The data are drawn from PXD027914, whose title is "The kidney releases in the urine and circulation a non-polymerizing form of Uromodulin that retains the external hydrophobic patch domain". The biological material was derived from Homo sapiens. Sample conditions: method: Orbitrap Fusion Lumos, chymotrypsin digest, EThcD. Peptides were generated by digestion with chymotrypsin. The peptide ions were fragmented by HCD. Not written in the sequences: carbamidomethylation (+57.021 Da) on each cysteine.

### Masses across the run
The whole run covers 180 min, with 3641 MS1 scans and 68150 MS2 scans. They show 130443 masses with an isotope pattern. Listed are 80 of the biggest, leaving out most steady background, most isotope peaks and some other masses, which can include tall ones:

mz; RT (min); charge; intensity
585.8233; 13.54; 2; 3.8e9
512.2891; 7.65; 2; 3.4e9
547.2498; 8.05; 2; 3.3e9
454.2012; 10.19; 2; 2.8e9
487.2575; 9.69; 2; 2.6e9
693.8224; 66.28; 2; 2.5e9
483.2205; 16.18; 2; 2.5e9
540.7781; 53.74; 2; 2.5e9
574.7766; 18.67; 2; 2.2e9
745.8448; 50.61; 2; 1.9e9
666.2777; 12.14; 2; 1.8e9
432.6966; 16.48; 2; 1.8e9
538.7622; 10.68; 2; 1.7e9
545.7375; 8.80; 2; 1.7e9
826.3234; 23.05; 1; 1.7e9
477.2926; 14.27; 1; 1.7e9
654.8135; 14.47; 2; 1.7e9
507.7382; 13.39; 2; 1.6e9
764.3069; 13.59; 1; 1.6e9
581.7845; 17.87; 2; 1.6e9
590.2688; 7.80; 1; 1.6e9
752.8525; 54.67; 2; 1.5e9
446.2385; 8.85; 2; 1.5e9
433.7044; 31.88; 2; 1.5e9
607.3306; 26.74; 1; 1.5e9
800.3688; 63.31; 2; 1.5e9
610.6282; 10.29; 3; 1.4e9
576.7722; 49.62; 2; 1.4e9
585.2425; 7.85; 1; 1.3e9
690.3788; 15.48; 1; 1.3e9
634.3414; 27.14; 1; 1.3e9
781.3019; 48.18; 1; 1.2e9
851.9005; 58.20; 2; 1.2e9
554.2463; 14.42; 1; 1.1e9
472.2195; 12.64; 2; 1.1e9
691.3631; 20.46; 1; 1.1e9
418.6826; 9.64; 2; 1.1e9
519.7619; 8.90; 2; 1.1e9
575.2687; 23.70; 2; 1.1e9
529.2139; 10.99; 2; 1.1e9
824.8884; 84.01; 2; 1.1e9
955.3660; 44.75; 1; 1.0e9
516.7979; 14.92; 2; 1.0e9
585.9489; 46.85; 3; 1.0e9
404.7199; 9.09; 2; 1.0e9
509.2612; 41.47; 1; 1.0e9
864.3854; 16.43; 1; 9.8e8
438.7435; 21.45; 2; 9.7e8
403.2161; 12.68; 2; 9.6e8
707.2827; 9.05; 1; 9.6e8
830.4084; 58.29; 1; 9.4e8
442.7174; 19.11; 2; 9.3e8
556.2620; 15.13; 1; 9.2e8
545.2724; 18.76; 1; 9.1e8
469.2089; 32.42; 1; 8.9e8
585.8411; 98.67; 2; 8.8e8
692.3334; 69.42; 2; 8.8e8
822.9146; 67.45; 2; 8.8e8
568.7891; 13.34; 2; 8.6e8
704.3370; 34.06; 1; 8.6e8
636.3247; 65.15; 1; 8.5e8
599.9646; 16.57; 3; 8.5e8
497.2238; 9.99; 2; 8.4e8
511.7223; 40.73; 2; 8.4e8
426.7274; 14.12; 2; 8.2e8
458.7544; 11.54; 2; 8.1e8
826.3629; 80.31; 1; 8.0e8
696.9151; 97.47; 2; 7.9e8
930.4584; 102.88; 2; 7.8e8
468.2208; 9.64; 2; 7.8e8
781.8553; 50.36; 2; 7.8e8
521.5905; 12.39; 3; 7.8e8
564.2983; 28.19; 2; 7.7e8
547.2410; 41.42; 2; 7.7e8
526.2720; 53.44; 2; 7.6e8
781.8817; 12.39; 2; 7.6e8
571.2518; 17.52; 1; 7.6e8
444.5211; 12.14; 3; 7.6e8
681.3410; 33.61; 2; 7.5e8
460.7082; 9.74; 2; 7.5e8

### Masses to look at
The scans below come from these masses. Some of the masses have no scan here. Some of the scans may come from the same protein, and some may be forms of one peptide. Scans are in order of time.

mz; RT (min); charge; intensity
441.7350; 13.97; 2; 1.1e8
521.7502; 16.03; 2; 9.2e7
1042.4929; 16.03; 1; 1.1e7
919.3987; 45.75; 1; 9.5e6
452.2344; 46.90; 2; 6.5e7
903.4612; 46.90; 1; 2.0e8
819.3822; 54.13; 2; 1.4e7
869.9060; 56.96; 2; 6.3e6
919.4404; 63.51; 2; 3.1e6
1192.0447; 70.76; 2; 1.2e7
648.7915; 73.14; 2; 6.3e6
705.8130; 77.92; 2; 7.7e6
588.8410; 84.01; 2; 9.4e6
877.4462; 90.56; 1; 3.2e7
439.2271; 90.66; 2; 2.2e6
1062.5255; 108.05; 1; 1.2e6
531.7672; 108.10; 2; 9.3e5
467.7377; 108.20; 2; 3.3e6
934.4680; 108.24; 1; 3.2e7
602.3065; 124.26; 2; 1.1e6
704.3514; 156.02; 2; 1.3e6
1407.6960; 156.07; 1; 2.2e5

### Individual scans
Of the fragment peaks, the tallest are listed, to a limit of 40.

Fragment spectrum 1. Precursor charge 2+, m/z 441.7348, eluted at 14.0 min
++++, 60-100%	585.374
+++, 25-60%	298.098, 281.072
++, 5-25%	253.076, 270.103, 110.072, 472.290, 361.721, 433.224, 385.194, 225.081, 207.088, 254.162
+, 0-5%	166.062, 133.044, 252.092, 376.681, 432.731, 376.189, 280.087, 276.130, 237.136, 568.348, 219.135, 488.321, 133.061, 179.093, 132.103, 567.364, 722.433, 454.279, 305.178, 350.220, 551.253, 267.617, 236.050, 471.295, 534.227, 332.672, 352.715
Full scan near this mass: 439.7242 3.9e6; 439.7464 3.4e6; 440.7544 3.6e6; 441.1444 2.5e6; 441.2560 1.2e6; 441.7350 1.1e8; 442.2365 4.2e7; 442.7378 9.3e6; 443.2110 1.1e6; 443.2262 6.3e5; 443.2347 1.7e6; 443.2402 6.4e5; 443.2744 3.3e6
Fragment ions: 110.072 is immonium H; 132.103 is y1; 133.044 is a1; 219.135 is y2; 254.162 is int(PR); 267.617 is b4-17^2; 270.103 is a2; 276.130 is b4^2; 280.087 is b2-18; 298.098 is b2; 332.672 is b5^2; 352.715 is y6-18^2; 361.721 is y6^2; 376.189 is b6^2; 432.731 is precursor-18^2; 433.224 is precursor-17^2; 454.279 is int(PRLS); 471.295 is y4-17; 488.321 is y4; 534.227 is b4-17; 551.253 is b4; 567.364 is y5-18; 568.348 is y5-17; 585.374 is y5; 722.433 is y6
Best candidate: CHPRLSL
Estimated probability: 0.99
From: Immunoglobulin heavy constant alpha 1 (IGHA1, P01876) (or a close relative)

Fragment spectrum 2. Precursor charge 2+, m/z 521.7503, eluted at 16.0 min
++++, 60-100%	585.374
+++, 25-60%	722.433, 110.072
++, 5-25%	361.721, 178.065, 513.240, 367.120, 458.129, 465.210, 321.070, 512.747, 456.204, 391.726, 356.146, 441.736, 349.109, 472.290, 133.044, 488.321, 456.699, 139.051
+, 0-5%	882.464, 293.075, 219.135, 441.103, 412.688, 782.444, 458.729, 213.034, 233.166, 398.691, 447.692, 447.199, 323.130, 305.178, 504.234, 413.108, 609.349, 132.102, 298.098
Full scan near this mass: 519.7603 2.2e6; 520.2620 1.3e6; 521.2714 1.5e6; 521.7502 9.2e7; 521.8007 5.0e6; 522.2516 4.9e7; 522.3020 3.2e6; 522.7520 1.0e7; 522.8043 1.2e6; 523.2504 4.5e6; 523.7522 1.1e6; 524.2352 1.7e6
Against scan 1, the neutral mass is about 160.03 Da heavier. The peaks in common include that scan's y1, y2, y4, y5, y6 and y6^2. Shifted by that mass, divided by the ion's charge: scan 1's b2 to 458.129 (b3 here), b4^2 to 356.146 (b5^2 here), b5^2 to 412.688 (b6^2 here), b6^2 to 456.204 (b7^2 here).
Fragment ions: 110.072 is immonium H; 132.102 is y1; 133.044 is a1; 219.135 is y2; 293.075 is a2; 298.098 is int(CH); 321.070 is b2; 356.146 is b5^2; 361.721 is y6^2; 412.688 is b6^2; 441.736 is y7^2; 447.199 is b7-18^2; 447.692 is b7-17^2; 456.204 is b7^2; 458.129 is b3; 488.321 is y4; 512.747 is precursor-18^2; 513.240 is precursor-17^2; 585.374 is y5; 722.433 is y6; 882.464 is y7
Best candidate: CCHPRLSL
Estimated probability: 0.99
From: Immunoglobulin heavy constant alpha 1 (IGHA1, P01876) (or a close relative)

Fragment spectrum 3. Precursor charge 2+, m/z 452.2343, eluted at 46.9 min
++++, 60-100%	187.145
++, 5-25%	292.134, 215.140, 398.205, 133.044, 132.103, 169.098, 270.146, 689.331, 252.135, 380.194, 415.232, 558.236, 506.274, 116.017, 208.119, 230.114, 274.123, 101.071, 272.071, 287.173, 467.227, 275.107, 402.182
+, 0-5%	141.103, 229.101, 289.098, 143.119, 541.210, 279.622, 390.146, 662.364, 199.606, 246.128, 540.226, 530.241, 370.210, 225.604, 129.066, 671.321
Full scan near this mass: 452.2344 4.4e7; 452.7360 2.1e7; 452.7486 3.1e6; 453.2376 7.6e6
Fragment ions: 101.071 is immonium Q; 132.103 is y1; 133.044 is immonium C(cam); 141.103 is int(PA-28); 169.098 is int(PA); 187.145 is a2; 215.140 is b2; 230.114 is int(TQ); 252.135 is int(PAT-18); 270.146 is int(PAT); 274.123 is y2-18; 289.098 is int(QC); 292.134 is y2; 390.146 is int(TQC); 398.205 is int(PATQ); 402.182 is y3-18; 558.236 is int(PATQC); 671.321 is y6-18; 689.331 is y6
Best candidate: TLPATQCL
Estimated probability: 0.90
From: Immunoglobulin heavy constant alpha 1 (IGHA1, P01876)

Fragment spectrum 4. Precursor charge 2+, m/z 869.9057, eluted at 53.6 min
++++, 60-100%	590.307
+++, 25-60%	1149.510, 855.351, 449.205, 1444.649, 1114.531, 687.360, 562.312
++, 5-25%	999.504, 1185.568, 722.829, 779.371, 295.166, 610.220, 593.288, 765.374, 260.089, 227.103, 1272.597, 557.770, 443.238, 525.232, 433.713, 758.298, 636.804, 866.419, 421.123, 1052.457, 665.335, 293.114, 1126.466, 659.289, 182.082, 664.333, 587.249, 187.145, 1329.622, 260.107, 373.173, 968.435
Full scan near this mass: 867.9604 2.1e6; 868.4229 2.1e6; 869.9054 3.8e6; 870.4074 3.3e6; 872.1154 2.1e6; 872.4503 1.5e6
Fragment ions: 182.082 is y1; 260.089 is int(SGD); 295.166 is y2; 373.173 is int(SGDL); 443.238 is b4; 449.205 is y4-18; 525.232 is int(PPSQD); 557.770 is b10^2; 562.312 is a5; 590.307 is b5; 593.288 is b11^2; 636.804 is b12^2; 687.360 is b6; 722.829 is b14^2; 779.371 is b15^2; 999.504 is b9; 1052.457 is y10; 1114.531 is b10; 1149.510 is y11; 1185.568 is b11; 1272.597 is b12; 1329.622 is b13; 1444.649 is b14
Best candidate: TARNFPPSQDASGDLY
Estimated probability: 0.99
From: Immunoglobulin heavy constant alpha 1 (IGHA1, P01876) (or a close relative)

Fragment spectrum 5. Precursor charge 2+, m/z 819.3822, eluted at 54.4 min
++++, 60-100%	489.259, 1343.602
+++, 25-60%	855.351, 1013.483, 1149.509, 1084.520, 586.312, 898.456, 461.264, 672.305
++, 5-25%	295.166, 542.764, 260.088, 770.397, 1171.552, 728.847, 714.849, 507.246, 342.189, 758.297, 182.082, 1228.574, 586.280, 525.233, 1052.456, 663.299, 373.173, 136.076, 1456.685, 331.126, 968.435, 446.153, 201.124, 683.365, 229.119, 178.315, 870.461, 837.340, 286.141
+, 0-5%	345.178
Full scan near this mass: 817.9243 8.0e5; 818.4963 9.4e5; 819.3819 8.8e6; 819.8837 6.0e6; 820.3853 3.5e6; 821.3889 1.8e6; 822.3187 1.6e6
Relative to scan 4, this peptide measures about 101.05 Da lighter. Shared peaks include scan 4's y1, y2, y10 and y11. Moved by the same mass: scan 4's b4 to 342.189 (b3 here), b5 to 489.259 (b4 here), b6 to 586.312 (b5 here), b9 to 898.456 (b8 here), b10 to 1013.483 (b9 here).
Fragment ions: 136.076 is immonium Y; 182.082 is y1; 201.124 is int(DL-28); 229.119 is int(DL); 260.088 is int(SGD); 286.141 is int(GDL); 295.166 is y2; 331.126 is int(SQD); 342.189 is b3; 373.173 is int(SGDL); 461.264 is a4; 489.259 is b4; 507.246 is b9^2; 525.233 is int(PPSQD); 542.764 is b10^2; 586.280 is b11^2; 586.312 is b5; 663.299 is b13-18^2; 672.305 is b13^2; 683.365 is b6; 728.847 is b14^2; 770.397 is b7; 870.461 is a8; 898.456 is b8; 1013.483 is b9; 1052.456 is y10; 1084.520 is b10; 1149.509 is y11; 1171.552 is b11; 1228.574 is b12; 1343.602 is b13; 1456.685 is b14
Best candidate: ARNFPPSQDASGDLY
Estimated probability: 0.99
From: Immunoglobulin heavy constant alpha 1 (IGHA1, P01876) (or a close relative)

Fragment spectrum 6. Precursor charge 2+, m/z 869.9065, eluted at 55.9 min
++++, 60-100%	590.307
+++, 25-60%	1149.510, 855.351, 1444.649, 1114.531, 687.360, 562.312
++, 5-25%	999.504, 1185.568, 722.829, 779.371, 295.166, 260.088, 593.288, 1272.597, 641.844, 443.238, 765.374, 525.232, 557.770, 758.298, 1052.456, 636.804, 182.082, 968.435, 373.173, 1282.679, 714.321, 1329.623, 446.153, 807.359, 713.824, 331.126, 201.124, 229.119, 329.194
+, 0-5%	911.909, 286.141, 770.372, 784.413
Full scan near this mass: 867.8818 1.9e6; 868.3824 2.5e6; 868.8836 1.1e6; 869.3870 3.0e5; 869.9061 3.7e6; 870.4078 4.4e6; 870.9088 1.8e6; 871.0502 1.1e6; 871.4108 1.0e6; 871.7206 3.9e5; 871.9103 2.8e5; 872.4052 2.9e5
Same precursor as scan 4, but 2 min later. Recurring here: that scan's b13, b14, b14^2, b15^2, y1, y2, y10 and y11.
Fragment ions: 182.082 is y1; 201.124 is int(DL-28); 229.119 is int(DL); 260.088 is int(SGD); 286.141 is int(GDL); 295.166 is y2; 329.194 is b3; 331.126 is int(SQD); 373.173 is int(SGDL); 443.238 is b4; 525.232 is int(PPSQD); 557.770 is b10^2; 562.312 is a5; 590.307 is b5; 593.288 is b11^2; 636.804 is b12^2; 687.360 is b6; 713.824 is b14-18^2; 714.321 is b14-17^2; 722.829 is b14^2; 770.372 is b15-18^2; 779.371 is b15^2; 784.413 is b7; 999.504 is b9; 1052.456 is y10; 1114.531 is b10; 1149.510 is y11; 1185.568 is b11; 1272.597 is b12; 1329.623 is b13; 1444.649 is b14
Best candidate: TARNFPPSQDASGDLY
Estimated probability: 0.99
From: Immunoglobulin heavy constant alpha 1 (IGHA1, P01876) (or a close relative)

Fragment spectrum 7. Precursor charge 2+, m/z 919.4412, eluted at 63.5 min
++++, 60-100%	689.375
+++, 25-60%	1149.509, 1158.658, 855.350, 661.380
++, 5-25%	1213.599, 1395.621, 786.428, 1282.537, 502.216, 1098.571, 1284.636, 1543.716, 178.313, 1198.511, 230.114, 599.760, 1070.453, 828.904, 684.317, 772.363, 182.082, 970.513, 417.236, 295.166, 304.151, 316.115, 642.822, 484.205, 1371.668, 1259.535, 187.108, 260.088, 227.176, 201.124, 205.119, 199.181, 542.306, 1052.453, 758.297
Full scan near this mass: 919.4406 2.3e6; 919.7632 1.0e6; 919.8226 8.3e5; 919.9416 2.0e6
Against scan 6, the neutral mass is about 99.07 Da heavier. The peaks in common include scan 6's y1, y2, y10 and y11. Shifted by that mass: that scan's b4 to 542.306 (b5 here), b5 to 689.375 (b6 here), b6 to 786.428 (b7 here), b9 to 1098.571 (b10 here), b10 to 1213.599 (b11 here).
Fragment ions: 182.082 is y1; 201.124 is b2; 260.088 is int(SGD); 295.166 is y2; 542.306 is b5; 642.822 is b12^2; 661.380 is a6; 689.375 is b6; 772.363 is b15^2; 786.428 is b7; 828.904 is b16^2; 970.513 is b9; 1052.453 is y10; 1098.571 is b10; 1149.509 is y11; 1213.599 is b11; 1284.636 is b12; 1371.668 is b13; 1543.716 is b15
Best candidate: VTARNFPPSQDASGDLY
Estimated probability: 0.99
From: Immunoglobulin heavy constant alpha 1 (IGHA1, P01876) (or a close relative)

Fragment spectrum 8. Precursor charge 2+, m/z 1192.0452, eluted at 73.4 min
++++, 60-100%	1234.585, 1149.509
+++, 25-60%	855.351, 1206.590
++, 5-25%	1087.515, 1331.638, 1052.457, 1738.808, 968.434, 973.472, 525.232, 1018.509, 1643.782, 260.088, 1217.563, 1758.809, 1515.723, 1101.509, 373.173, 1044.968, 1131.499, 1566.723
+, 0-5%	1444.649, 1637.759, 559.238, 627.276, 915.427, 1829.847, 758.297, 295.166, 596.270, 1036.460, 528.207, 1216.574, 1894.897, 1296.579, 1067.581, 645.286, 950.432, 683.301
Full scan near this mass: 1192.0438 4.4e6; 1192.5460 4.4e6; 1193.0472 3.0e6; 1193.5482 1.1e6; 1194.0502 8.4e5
Compared with scan 7, this peptide measures about 545.21 Da heavier. Recurring here: that scan's y2, y10 and y11. Shifted by that mass: that scan's b5 to 1087.515 (b11 here), b6 to 1234.585 (b12 here), b7 to 1331.638 (b13 here), b9 to 1515.723 (b15 here), b10 to 1643.782 (b16 here).
Fragment ions: 260.088 is int(SGD); 295.166 is y2; 373.173 is int(SGDL); 525.232 is int(PPSQD); 528.207 is b6-18; 596.270 is int(PPSQDA); 627.276 is b7-18; 645.286 is b7; 915.427 is b18^2; 950.432 is b19-17^2; 973.472 is b10; 1036.460 is b21-17^2; 1044.968 is b21^2; 1052.457 is y10; 1087.515 is b11; 1101.509 is b22^2; 1131.499 is y11-18; 1149.509 is y11; 1206.590 is a12; 1216.574 is b12-18; 1217.563 is b12-17; 1234.585 is b12; 1296.579 is y12; 1331.638 is b13; 1515.723 is b15; 1566.723 is y14; 1637.759 is y15; 1643.782 is b16; 1738.808 is y16; 1758.809 is b17; 1829.847 is b18; 1894.897 is y18
Best candidate: SESGQGVTARNFPPSQDASGDLY
Estimated probability: 0.99
From: Immunoglobulin heavy constant alpha 1 (IGHA1, P01876)

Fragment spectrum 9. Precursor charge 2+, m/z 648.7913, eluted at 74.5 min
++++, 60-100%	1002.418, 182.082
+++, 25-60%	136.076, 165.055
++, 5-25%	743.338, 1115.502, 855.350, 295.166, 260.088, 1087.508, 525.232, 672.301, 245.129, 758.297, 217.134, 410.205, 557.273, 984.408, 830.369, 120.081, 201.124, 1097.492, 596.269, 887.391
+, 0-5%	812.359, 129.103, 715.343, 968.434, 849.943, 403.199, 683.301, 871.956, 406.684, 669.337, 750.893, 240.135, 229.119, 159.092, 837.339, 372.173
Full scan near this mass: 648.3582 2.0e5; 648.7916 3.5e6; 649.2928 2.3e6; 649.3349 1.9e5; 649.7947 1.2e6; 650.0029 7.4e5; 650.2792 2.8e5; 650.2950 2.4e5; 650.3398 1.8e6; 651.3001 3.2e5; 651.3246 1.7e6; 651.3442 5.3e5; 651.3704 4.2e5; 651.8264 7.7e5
Relative to scan 5, the neutral mass is about 341.18 Da lighter. Shared peaks include scan 5's y1 and y2. Moved by the same mass: that scan's b5 to 245.129 (b2 here), b8 to 557.273 (b5 here), b9 to 672.301 (b6 here), b10 to 743.338 (b7 here), b11 to 830.369 (b8 here).
Fragment ions: 120.081 is immonium F; 136.076 is immonium Y; 182.082 is y1; 201.124 is int(DL-28); 217.134 is a2; 229.119 is int(DL); 245.129 is b2; 260.088 is int(SGD); 295.166 is y2; 410.205 is int(PPSQ); 525.232 is int(PPSQD); 557.273 is b5; 596.269 is int(PPSQDA); 672.301 is b6; 715.343 is a7; 743.338 is b7; 812.359 is b8-18; 830.369 is b8; 887.391 is b9; 984.408 is b10-18; 1002.418 is b10; 1087.508 is a11; 1097.492 is b11-18; 1115.502 is b11
Best candidate: FPPSQDASGDLY
Estimated probability: 0.90
Lower-ranked matches: PFPSQDASGDLY, probability 0.10
Two adjacent residues could be the other way round.
From: Immunoglobulin heavy constant alpha 1 (IGHA1, P01876) (or a close relative)

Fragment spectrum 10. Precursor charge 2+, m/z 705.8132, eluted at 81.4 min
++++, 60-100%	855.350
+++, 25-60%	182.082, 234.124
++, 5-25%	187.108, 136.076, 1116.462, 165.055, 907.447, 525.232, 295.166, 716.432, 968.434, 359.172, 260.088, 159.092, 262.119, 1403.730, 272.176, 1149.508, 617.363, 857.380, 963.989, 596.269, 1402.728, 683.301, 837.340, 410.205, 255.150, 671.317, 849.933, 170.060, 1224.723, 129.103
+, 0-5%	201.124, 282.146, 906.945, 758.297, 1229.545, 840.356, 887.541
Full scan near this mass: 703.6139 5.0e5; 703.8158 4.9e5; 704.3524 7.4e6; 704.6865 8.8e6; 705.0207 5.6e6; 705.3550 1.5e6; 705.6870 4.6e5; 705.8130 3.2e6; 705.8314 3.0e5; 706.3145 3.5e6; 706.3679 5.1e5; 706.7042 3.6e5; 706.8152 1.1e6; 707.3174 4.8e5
Against scan 9, this peptide measures about 114.04 Da heavier. Shared peaks include that scan's y1 and y2. Shifted by that mass: scan 9's b2 to 359.172 (b3 here), b5 to 671.317 (b6 here), b7 to 857.380 (b8 here), b10 to 1116.462 (b11 here), b11 to 1229.545 (b12 here).
Fragment ions: 136.076 is immonium Y; 182.082 is y1; 234.124 is a2; 260.088 is int(SGD); 262.119 is b2; 282.146 is int(PPS); 295.166 is y2; 359.172 is b3; 410.205 is int(PPSQ); 525.232 is int(PPSQD); 596.269 is int(PPSQDA); 671.317 is b6; 840.356 is b8-17; 857.380 is b8; 1116.462 is b11; 1149.508 is y11; 1229.545 is b12
Best candidate: NFPPSQDASGDLY
Estimated probability: 0.99
From: Immunoglobulin heavy constant alpha 1 (IGHA1, P01876) (or a close relative)

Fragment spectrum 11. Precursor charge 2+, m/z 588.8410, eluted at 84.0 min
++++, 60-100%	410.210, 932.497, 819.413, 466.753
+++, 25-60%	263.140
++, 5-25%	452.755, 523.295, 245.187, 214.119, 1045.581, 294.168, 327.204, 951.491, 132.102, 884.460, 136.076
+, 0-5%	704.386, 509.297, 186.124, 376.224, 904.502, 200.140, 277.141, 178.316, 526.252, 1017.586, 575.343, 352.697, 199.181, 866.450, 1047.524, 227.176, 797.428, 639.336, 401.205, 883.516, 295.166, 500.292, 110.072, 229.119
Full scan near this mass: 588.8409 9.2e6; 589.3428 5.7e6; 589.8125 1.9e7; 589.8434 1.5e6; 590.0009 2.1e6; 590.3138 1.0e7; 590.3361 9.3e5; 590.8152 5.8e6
Fragment ions: 110.072 is immonium H; 132.102 is y1; 227.176 is y2-18; 229.119 is int(DL); 245.187 is y2; 277.141 is b2-17; 294.168 is b2; 352.697 is b6^2; 401.205 is b7-18^2; 410.210 is b7^2; 466.753 is b8^2; 523.295 is b9^2; 526.252 is int(PALED); 575.343 is b5; 639.336 is int(PALEDL); 704.386 is b6; 819.413 is b7; 883.516 is y8; 904.502 is a8; 932.497 is b8; 1017.586 is a9; 1045.581 is b9
Best candidate: HRPALEDLLL
Estimated probability: 0.98
From: Immunoglobulin heavy constant alpha 1 (IGHA1, P01876) (or a close relative)

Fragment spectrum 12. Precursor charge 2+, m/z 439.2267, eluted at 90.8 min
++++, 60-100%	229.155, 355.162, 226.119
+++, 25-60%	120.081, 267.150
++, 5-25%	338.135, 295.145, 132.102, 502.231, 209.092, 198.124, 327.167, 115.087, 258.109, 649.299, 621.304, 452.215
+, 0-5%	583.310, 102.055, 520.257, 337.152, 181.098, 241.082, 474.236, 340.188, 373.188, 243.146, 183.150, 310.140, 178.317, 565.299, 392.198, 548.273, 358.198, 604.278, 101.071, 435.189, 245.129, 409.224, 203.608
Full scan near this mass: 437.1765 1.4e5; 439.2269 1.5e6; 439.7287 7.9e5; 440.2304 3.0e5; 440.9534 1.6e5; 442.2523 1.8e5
Fragment ions: 101.071 is immonium Q; 102.055 is immonium E; 120.081 is immonium F; 132.102 is y1; 198.124 is int(PQ-28); 226.119 is int(PQ); 229.155 is y2; 245.129 is int(FP); 258.109 is int(QE); 267.150 is a2; 295.145 is b2; 337.152 is int(PQE-18); 340.188 is y3-18; 355.162 is int(PQE); 358.198 is y3; 373.188 is int(FPQ); 392.198 is b3; 452.215 is int(PQEP); 502.231 is int(FPQE); 520.257 is b4; 565.299 is y5-18; 583.310 is y5; 621.304 is a5; 649.299 is b5
Best candidate: FFPQEPL
Estimated probability: 0.99
From: Immunoglobulin heavy constant alpha 1 (IGHA1, P01876) (or a close relative)

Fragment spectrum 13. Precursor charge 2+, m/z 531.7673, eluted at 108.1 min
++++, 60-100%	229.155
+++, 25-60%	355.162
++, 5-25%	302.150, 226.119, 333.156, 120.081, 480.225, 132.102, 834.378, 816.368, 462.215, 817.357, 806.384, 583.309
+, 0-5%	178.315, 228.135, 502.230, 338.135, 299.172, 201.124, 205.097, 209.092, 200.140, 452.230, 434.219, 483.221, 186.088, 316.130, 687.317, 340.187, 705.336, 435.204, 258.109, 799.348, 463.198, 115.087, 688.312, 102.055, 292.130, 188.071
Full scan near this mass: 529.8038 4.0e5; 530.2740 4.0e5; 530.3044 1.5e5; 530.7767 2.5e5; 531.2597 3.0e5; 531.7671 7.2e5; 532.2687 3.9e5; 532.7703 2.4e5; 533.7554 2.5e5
Against scan 12, the neutral mass is about 185.08 Da heavier. Shared peaks include that scan's y1, y2 and y5. Shifted by that mass: scan 12's b2 to 480.225 (b4 here), b4 to 705.336 (b6 here), b5 to 834.378 (b7 here).
Fragment ions: 102.055 is immonium E; 120.081 is immonium F; 132.102 is y1; 186.088 is b2; 205.097 is int(GF); 226.119 is int(PQ); 229.155 is y2; 258.109 is int(QE); 316.130 is b3-17; 333.156 is b3; 340.187 is y3-18; 355.162 is int(PQE); 452.230 is a4; 462.215 is b4-18; 463.198 is b4-17; 480.225 is b4; 502.230 is int(FPQE); 583.309 is y5; 688.312 is b6-17; 705.336 is b6; 806.384 is a7; 816.368 is b7-18; 817.357 is b7-17; 834.378 is b7
Best candidate: QGFFPQEPL
Estimated probability: 0.99
From: Immunoglobulin heavy constant alpha 1 (IGHA1, P01876) (or a close relative)

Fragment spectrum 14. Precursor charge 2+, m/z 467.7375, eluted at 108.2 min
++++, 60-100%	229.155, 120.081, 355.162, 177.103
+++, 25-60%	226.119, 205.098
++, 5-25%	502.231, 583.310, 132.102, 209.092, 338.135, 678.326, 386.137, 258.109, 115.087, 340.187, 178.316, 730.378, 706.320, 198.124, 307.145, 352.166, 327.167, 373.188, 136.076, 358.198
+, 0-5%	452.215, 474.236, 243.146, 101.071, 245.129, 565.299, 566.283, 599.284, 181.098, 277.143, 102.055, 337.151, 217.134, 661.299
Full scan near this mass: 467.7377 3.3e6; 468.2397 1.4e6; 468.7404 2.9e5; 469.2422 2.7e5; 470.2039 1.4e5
Compared with scan 12, this peptide measures about 57.02 Da heavier. Shared peaks include that scan's y1, y2, y3 and y5. Moved by the same mass: scan 12's b2 to 352.166 (b3 here), b5 to 706.320 (b6 here).
Fragment ions: 101.071 is immonium Q; 102.055 is immonium E; 120.081 is immonium F; 132.102 is y1; 177.103 is a2; 198.124 is int(PQ-28); 205.098 is b2; 217.134 is int(FP-28); 226.119 is int(PQ); 229.155 is y2; 245.129 is int(FP); 258.109 is int(QE); 337.151 is int(PQE-18); 340.187 is y3-18; 352.166 is b3; 355.162 is int(PQE); 358.198 is y3; 373.188 is int(FPQ); 452.215 is int(PQEP); 502.231 is int(FPQE); 565.299 is y5-18; 566.283 is y5-17; 583.310 is y5; 678.326 is a6; 706.320 is b6; 730.378 is y6
Best candidate: GFFPQEPL
Estimated probability: 0.99
From: Immunoglobulin heavy constant alpha 1 (IGHA1, P01876) (or a close relative)

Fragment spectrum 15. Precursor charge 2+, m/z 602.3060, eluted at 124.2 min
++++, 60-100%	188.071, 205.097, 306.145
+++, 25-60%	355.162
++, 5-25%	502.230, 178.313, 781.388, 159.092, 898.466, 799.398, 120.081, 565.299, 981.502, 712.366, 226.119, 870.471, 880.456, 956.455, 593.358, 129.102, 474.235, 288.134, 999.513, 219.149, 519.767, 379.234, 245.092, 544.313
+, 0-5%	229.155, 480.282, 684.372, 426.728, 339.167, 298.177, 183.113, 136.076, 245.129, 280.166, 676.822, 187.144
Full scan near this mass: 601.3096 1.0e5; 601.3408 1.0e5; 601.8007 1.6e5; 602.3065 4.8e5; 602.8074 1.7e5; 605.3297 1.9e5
Fragment ions: 120.081 is immonium F; 159.092 is immonium W; 205.097 is y1; 226.119 is int(PQ); 245.129 is b2; 280.166 is int(PLS-18); 288.134 is y2-18; 298.177 is int(PLS); 306.145 is y2; 355.162 is int(PQE); 474.235 is y4-18; 502.230 is b4; 565.299 is int(PQEPL); 684.372 is y6-18; 712.366 is b6; 781.388 is b7-18; 799.398 is b7; 870.471 is a8; 880.456 is b8-18; 898.466 is b8; 981.502 is b9-18; 999.513 is b9
Best candidate: FPQEPLSVTW
Estimated probability: 0.98
From: Immunoglobulin heavy constant alpha 1 (IGHA1, P01876) (or a close relative)

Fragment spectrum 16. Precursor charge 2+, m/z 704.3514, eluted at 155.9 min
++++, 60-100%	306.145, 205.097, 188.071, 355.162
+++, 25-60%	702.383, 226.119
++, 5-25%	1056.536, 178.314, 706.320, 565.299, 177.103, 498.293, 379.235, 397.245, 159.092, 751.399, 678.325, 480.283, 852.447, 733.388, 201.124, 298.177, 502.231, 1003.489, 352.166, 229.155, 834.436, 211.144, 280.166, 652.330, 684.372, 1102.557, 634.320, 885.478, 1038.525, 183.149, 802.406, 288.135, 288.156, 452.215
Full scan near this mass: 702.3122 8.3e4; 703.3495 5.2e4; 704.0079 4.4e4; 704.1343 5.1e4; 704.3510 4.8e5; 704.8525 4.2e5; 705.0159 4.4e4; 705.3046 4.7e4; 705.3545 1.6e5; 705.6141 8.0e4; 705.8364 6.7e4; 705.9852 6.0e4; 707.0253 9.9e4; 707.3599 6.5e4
Against scan 15, the neutral mass is about 204.09 Da heavier. Recurring here: scan 15's y2. Moved by the same mass: scan 15's b4 to 706.320 (b6 here), b7 to 1003.489 (b9 here), b8 to 1102.557 (b10 here).
Fragment ions: 159.092 is immonium W; 177.103 is a2; 183.149 is int(PL-28); 201.124 is int(LS); 205.097 is b2; 211.144 is int(PL); 226.119 is int(PQ); 280.166 is int(PLS-18); 288.135 is y2-18; 288.156 is int(SVT); 298.177 is int(PLS); 306.145 is y2; 352.166 is b3; 355.162 is int(PQE); 397.245 is int(PLSV); 452.215 is int(PQEP); 498.293 is int(PLSVT); 502.231 is int(FPQE); 565.299 is int(PQEPL); 652.330 is int(PQEPLS); 678.325 is a6; 684.372 is y6-18; 702.383 is y6; 706.320 is b6; 1003.489 is b9; 1038.525 is y9-18; 1056.536 is y9; 1102.557 is b10
Best candidate: GFFPQEPLSVTW
Estimated probability: 0.90
From: Immunoglobulin heavy constant alpha 1 (IGHA1, P01876) (or a close relative)

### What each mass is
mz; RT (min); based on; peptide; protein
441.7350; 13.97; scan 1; CHPRLSL; IGHA1 (or a close relative)
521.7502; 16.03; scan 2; CCHPRLSL; IGHA1 (or a close relative)
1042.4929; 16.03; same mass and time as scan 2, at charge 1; CCHPRLSL; IGHA1 (or a close relative)
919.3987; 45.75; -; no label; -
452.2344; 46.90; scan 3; TLPATQCL; IGHA1
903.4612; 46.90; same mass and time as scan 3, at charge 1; TLPATQCL; IGHA1
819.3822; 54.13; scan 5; ARNFPPSQDASGDLY; IGHA1 (or a close relative)
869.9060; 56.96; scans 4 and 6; TARNFPPSQDASGDLY; IGHA1 (or a close relative)
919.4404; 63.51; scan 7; VTARNFPPSQDASGDLY; IGHA1 (or a close relative)
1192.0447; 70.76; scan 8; SESGQGVTARNFPPSQDASGDLY; IGHA1
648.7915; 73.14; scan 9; FPPSQDASGDLY; IGHA1 (or a close relative)
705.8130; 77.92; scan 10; NFPPSQDASGDLY; IGHA1 (or a close relative)
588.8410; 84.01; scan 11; HRPALEDLLL; IGHA1 (or a close relative)
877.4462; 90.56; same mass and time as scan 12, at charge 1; FFPQEPL; IGHA1 (or a close relative)
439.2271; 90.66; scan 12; FFPQEPL; IGHA1 (or a close relative)
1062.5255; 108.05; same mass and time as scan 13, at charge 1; QGFFPQEPL; IGHA1 (or a close relative)
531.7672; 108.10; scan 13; QGFFPQEPL; IGHA1 (or a close relative)
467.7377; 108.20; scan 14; GFFPQEPL; IGHA1 (or a close relative)
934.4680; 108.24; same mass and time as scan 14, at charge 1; GFFPQEPL; IGHA1 (or a close relative)
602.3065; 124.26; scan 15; FPQEPLSVTW; IGHA1 (or a close relative)
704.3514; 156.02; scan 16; GFFPQEPLSVTW; IGHA1 (or a close relative)
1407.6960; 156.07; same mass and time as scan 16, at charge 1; GFFPQEPLSVTW; IGHA1 (or a close relative)

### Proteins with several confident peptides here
- Scans 1, 2, 3, 4, 5, 6, 7, 8, 9, 10, 11, 12, 13, 14, 15 and 16: 15 peptides of Immunoglobulin heavy constant alpha 1 (IGHA1, P01876). These scans cover residues 29-64, 71-78 and 122-139 of its 398 residues. 13 of the peptides could also come from a close relative.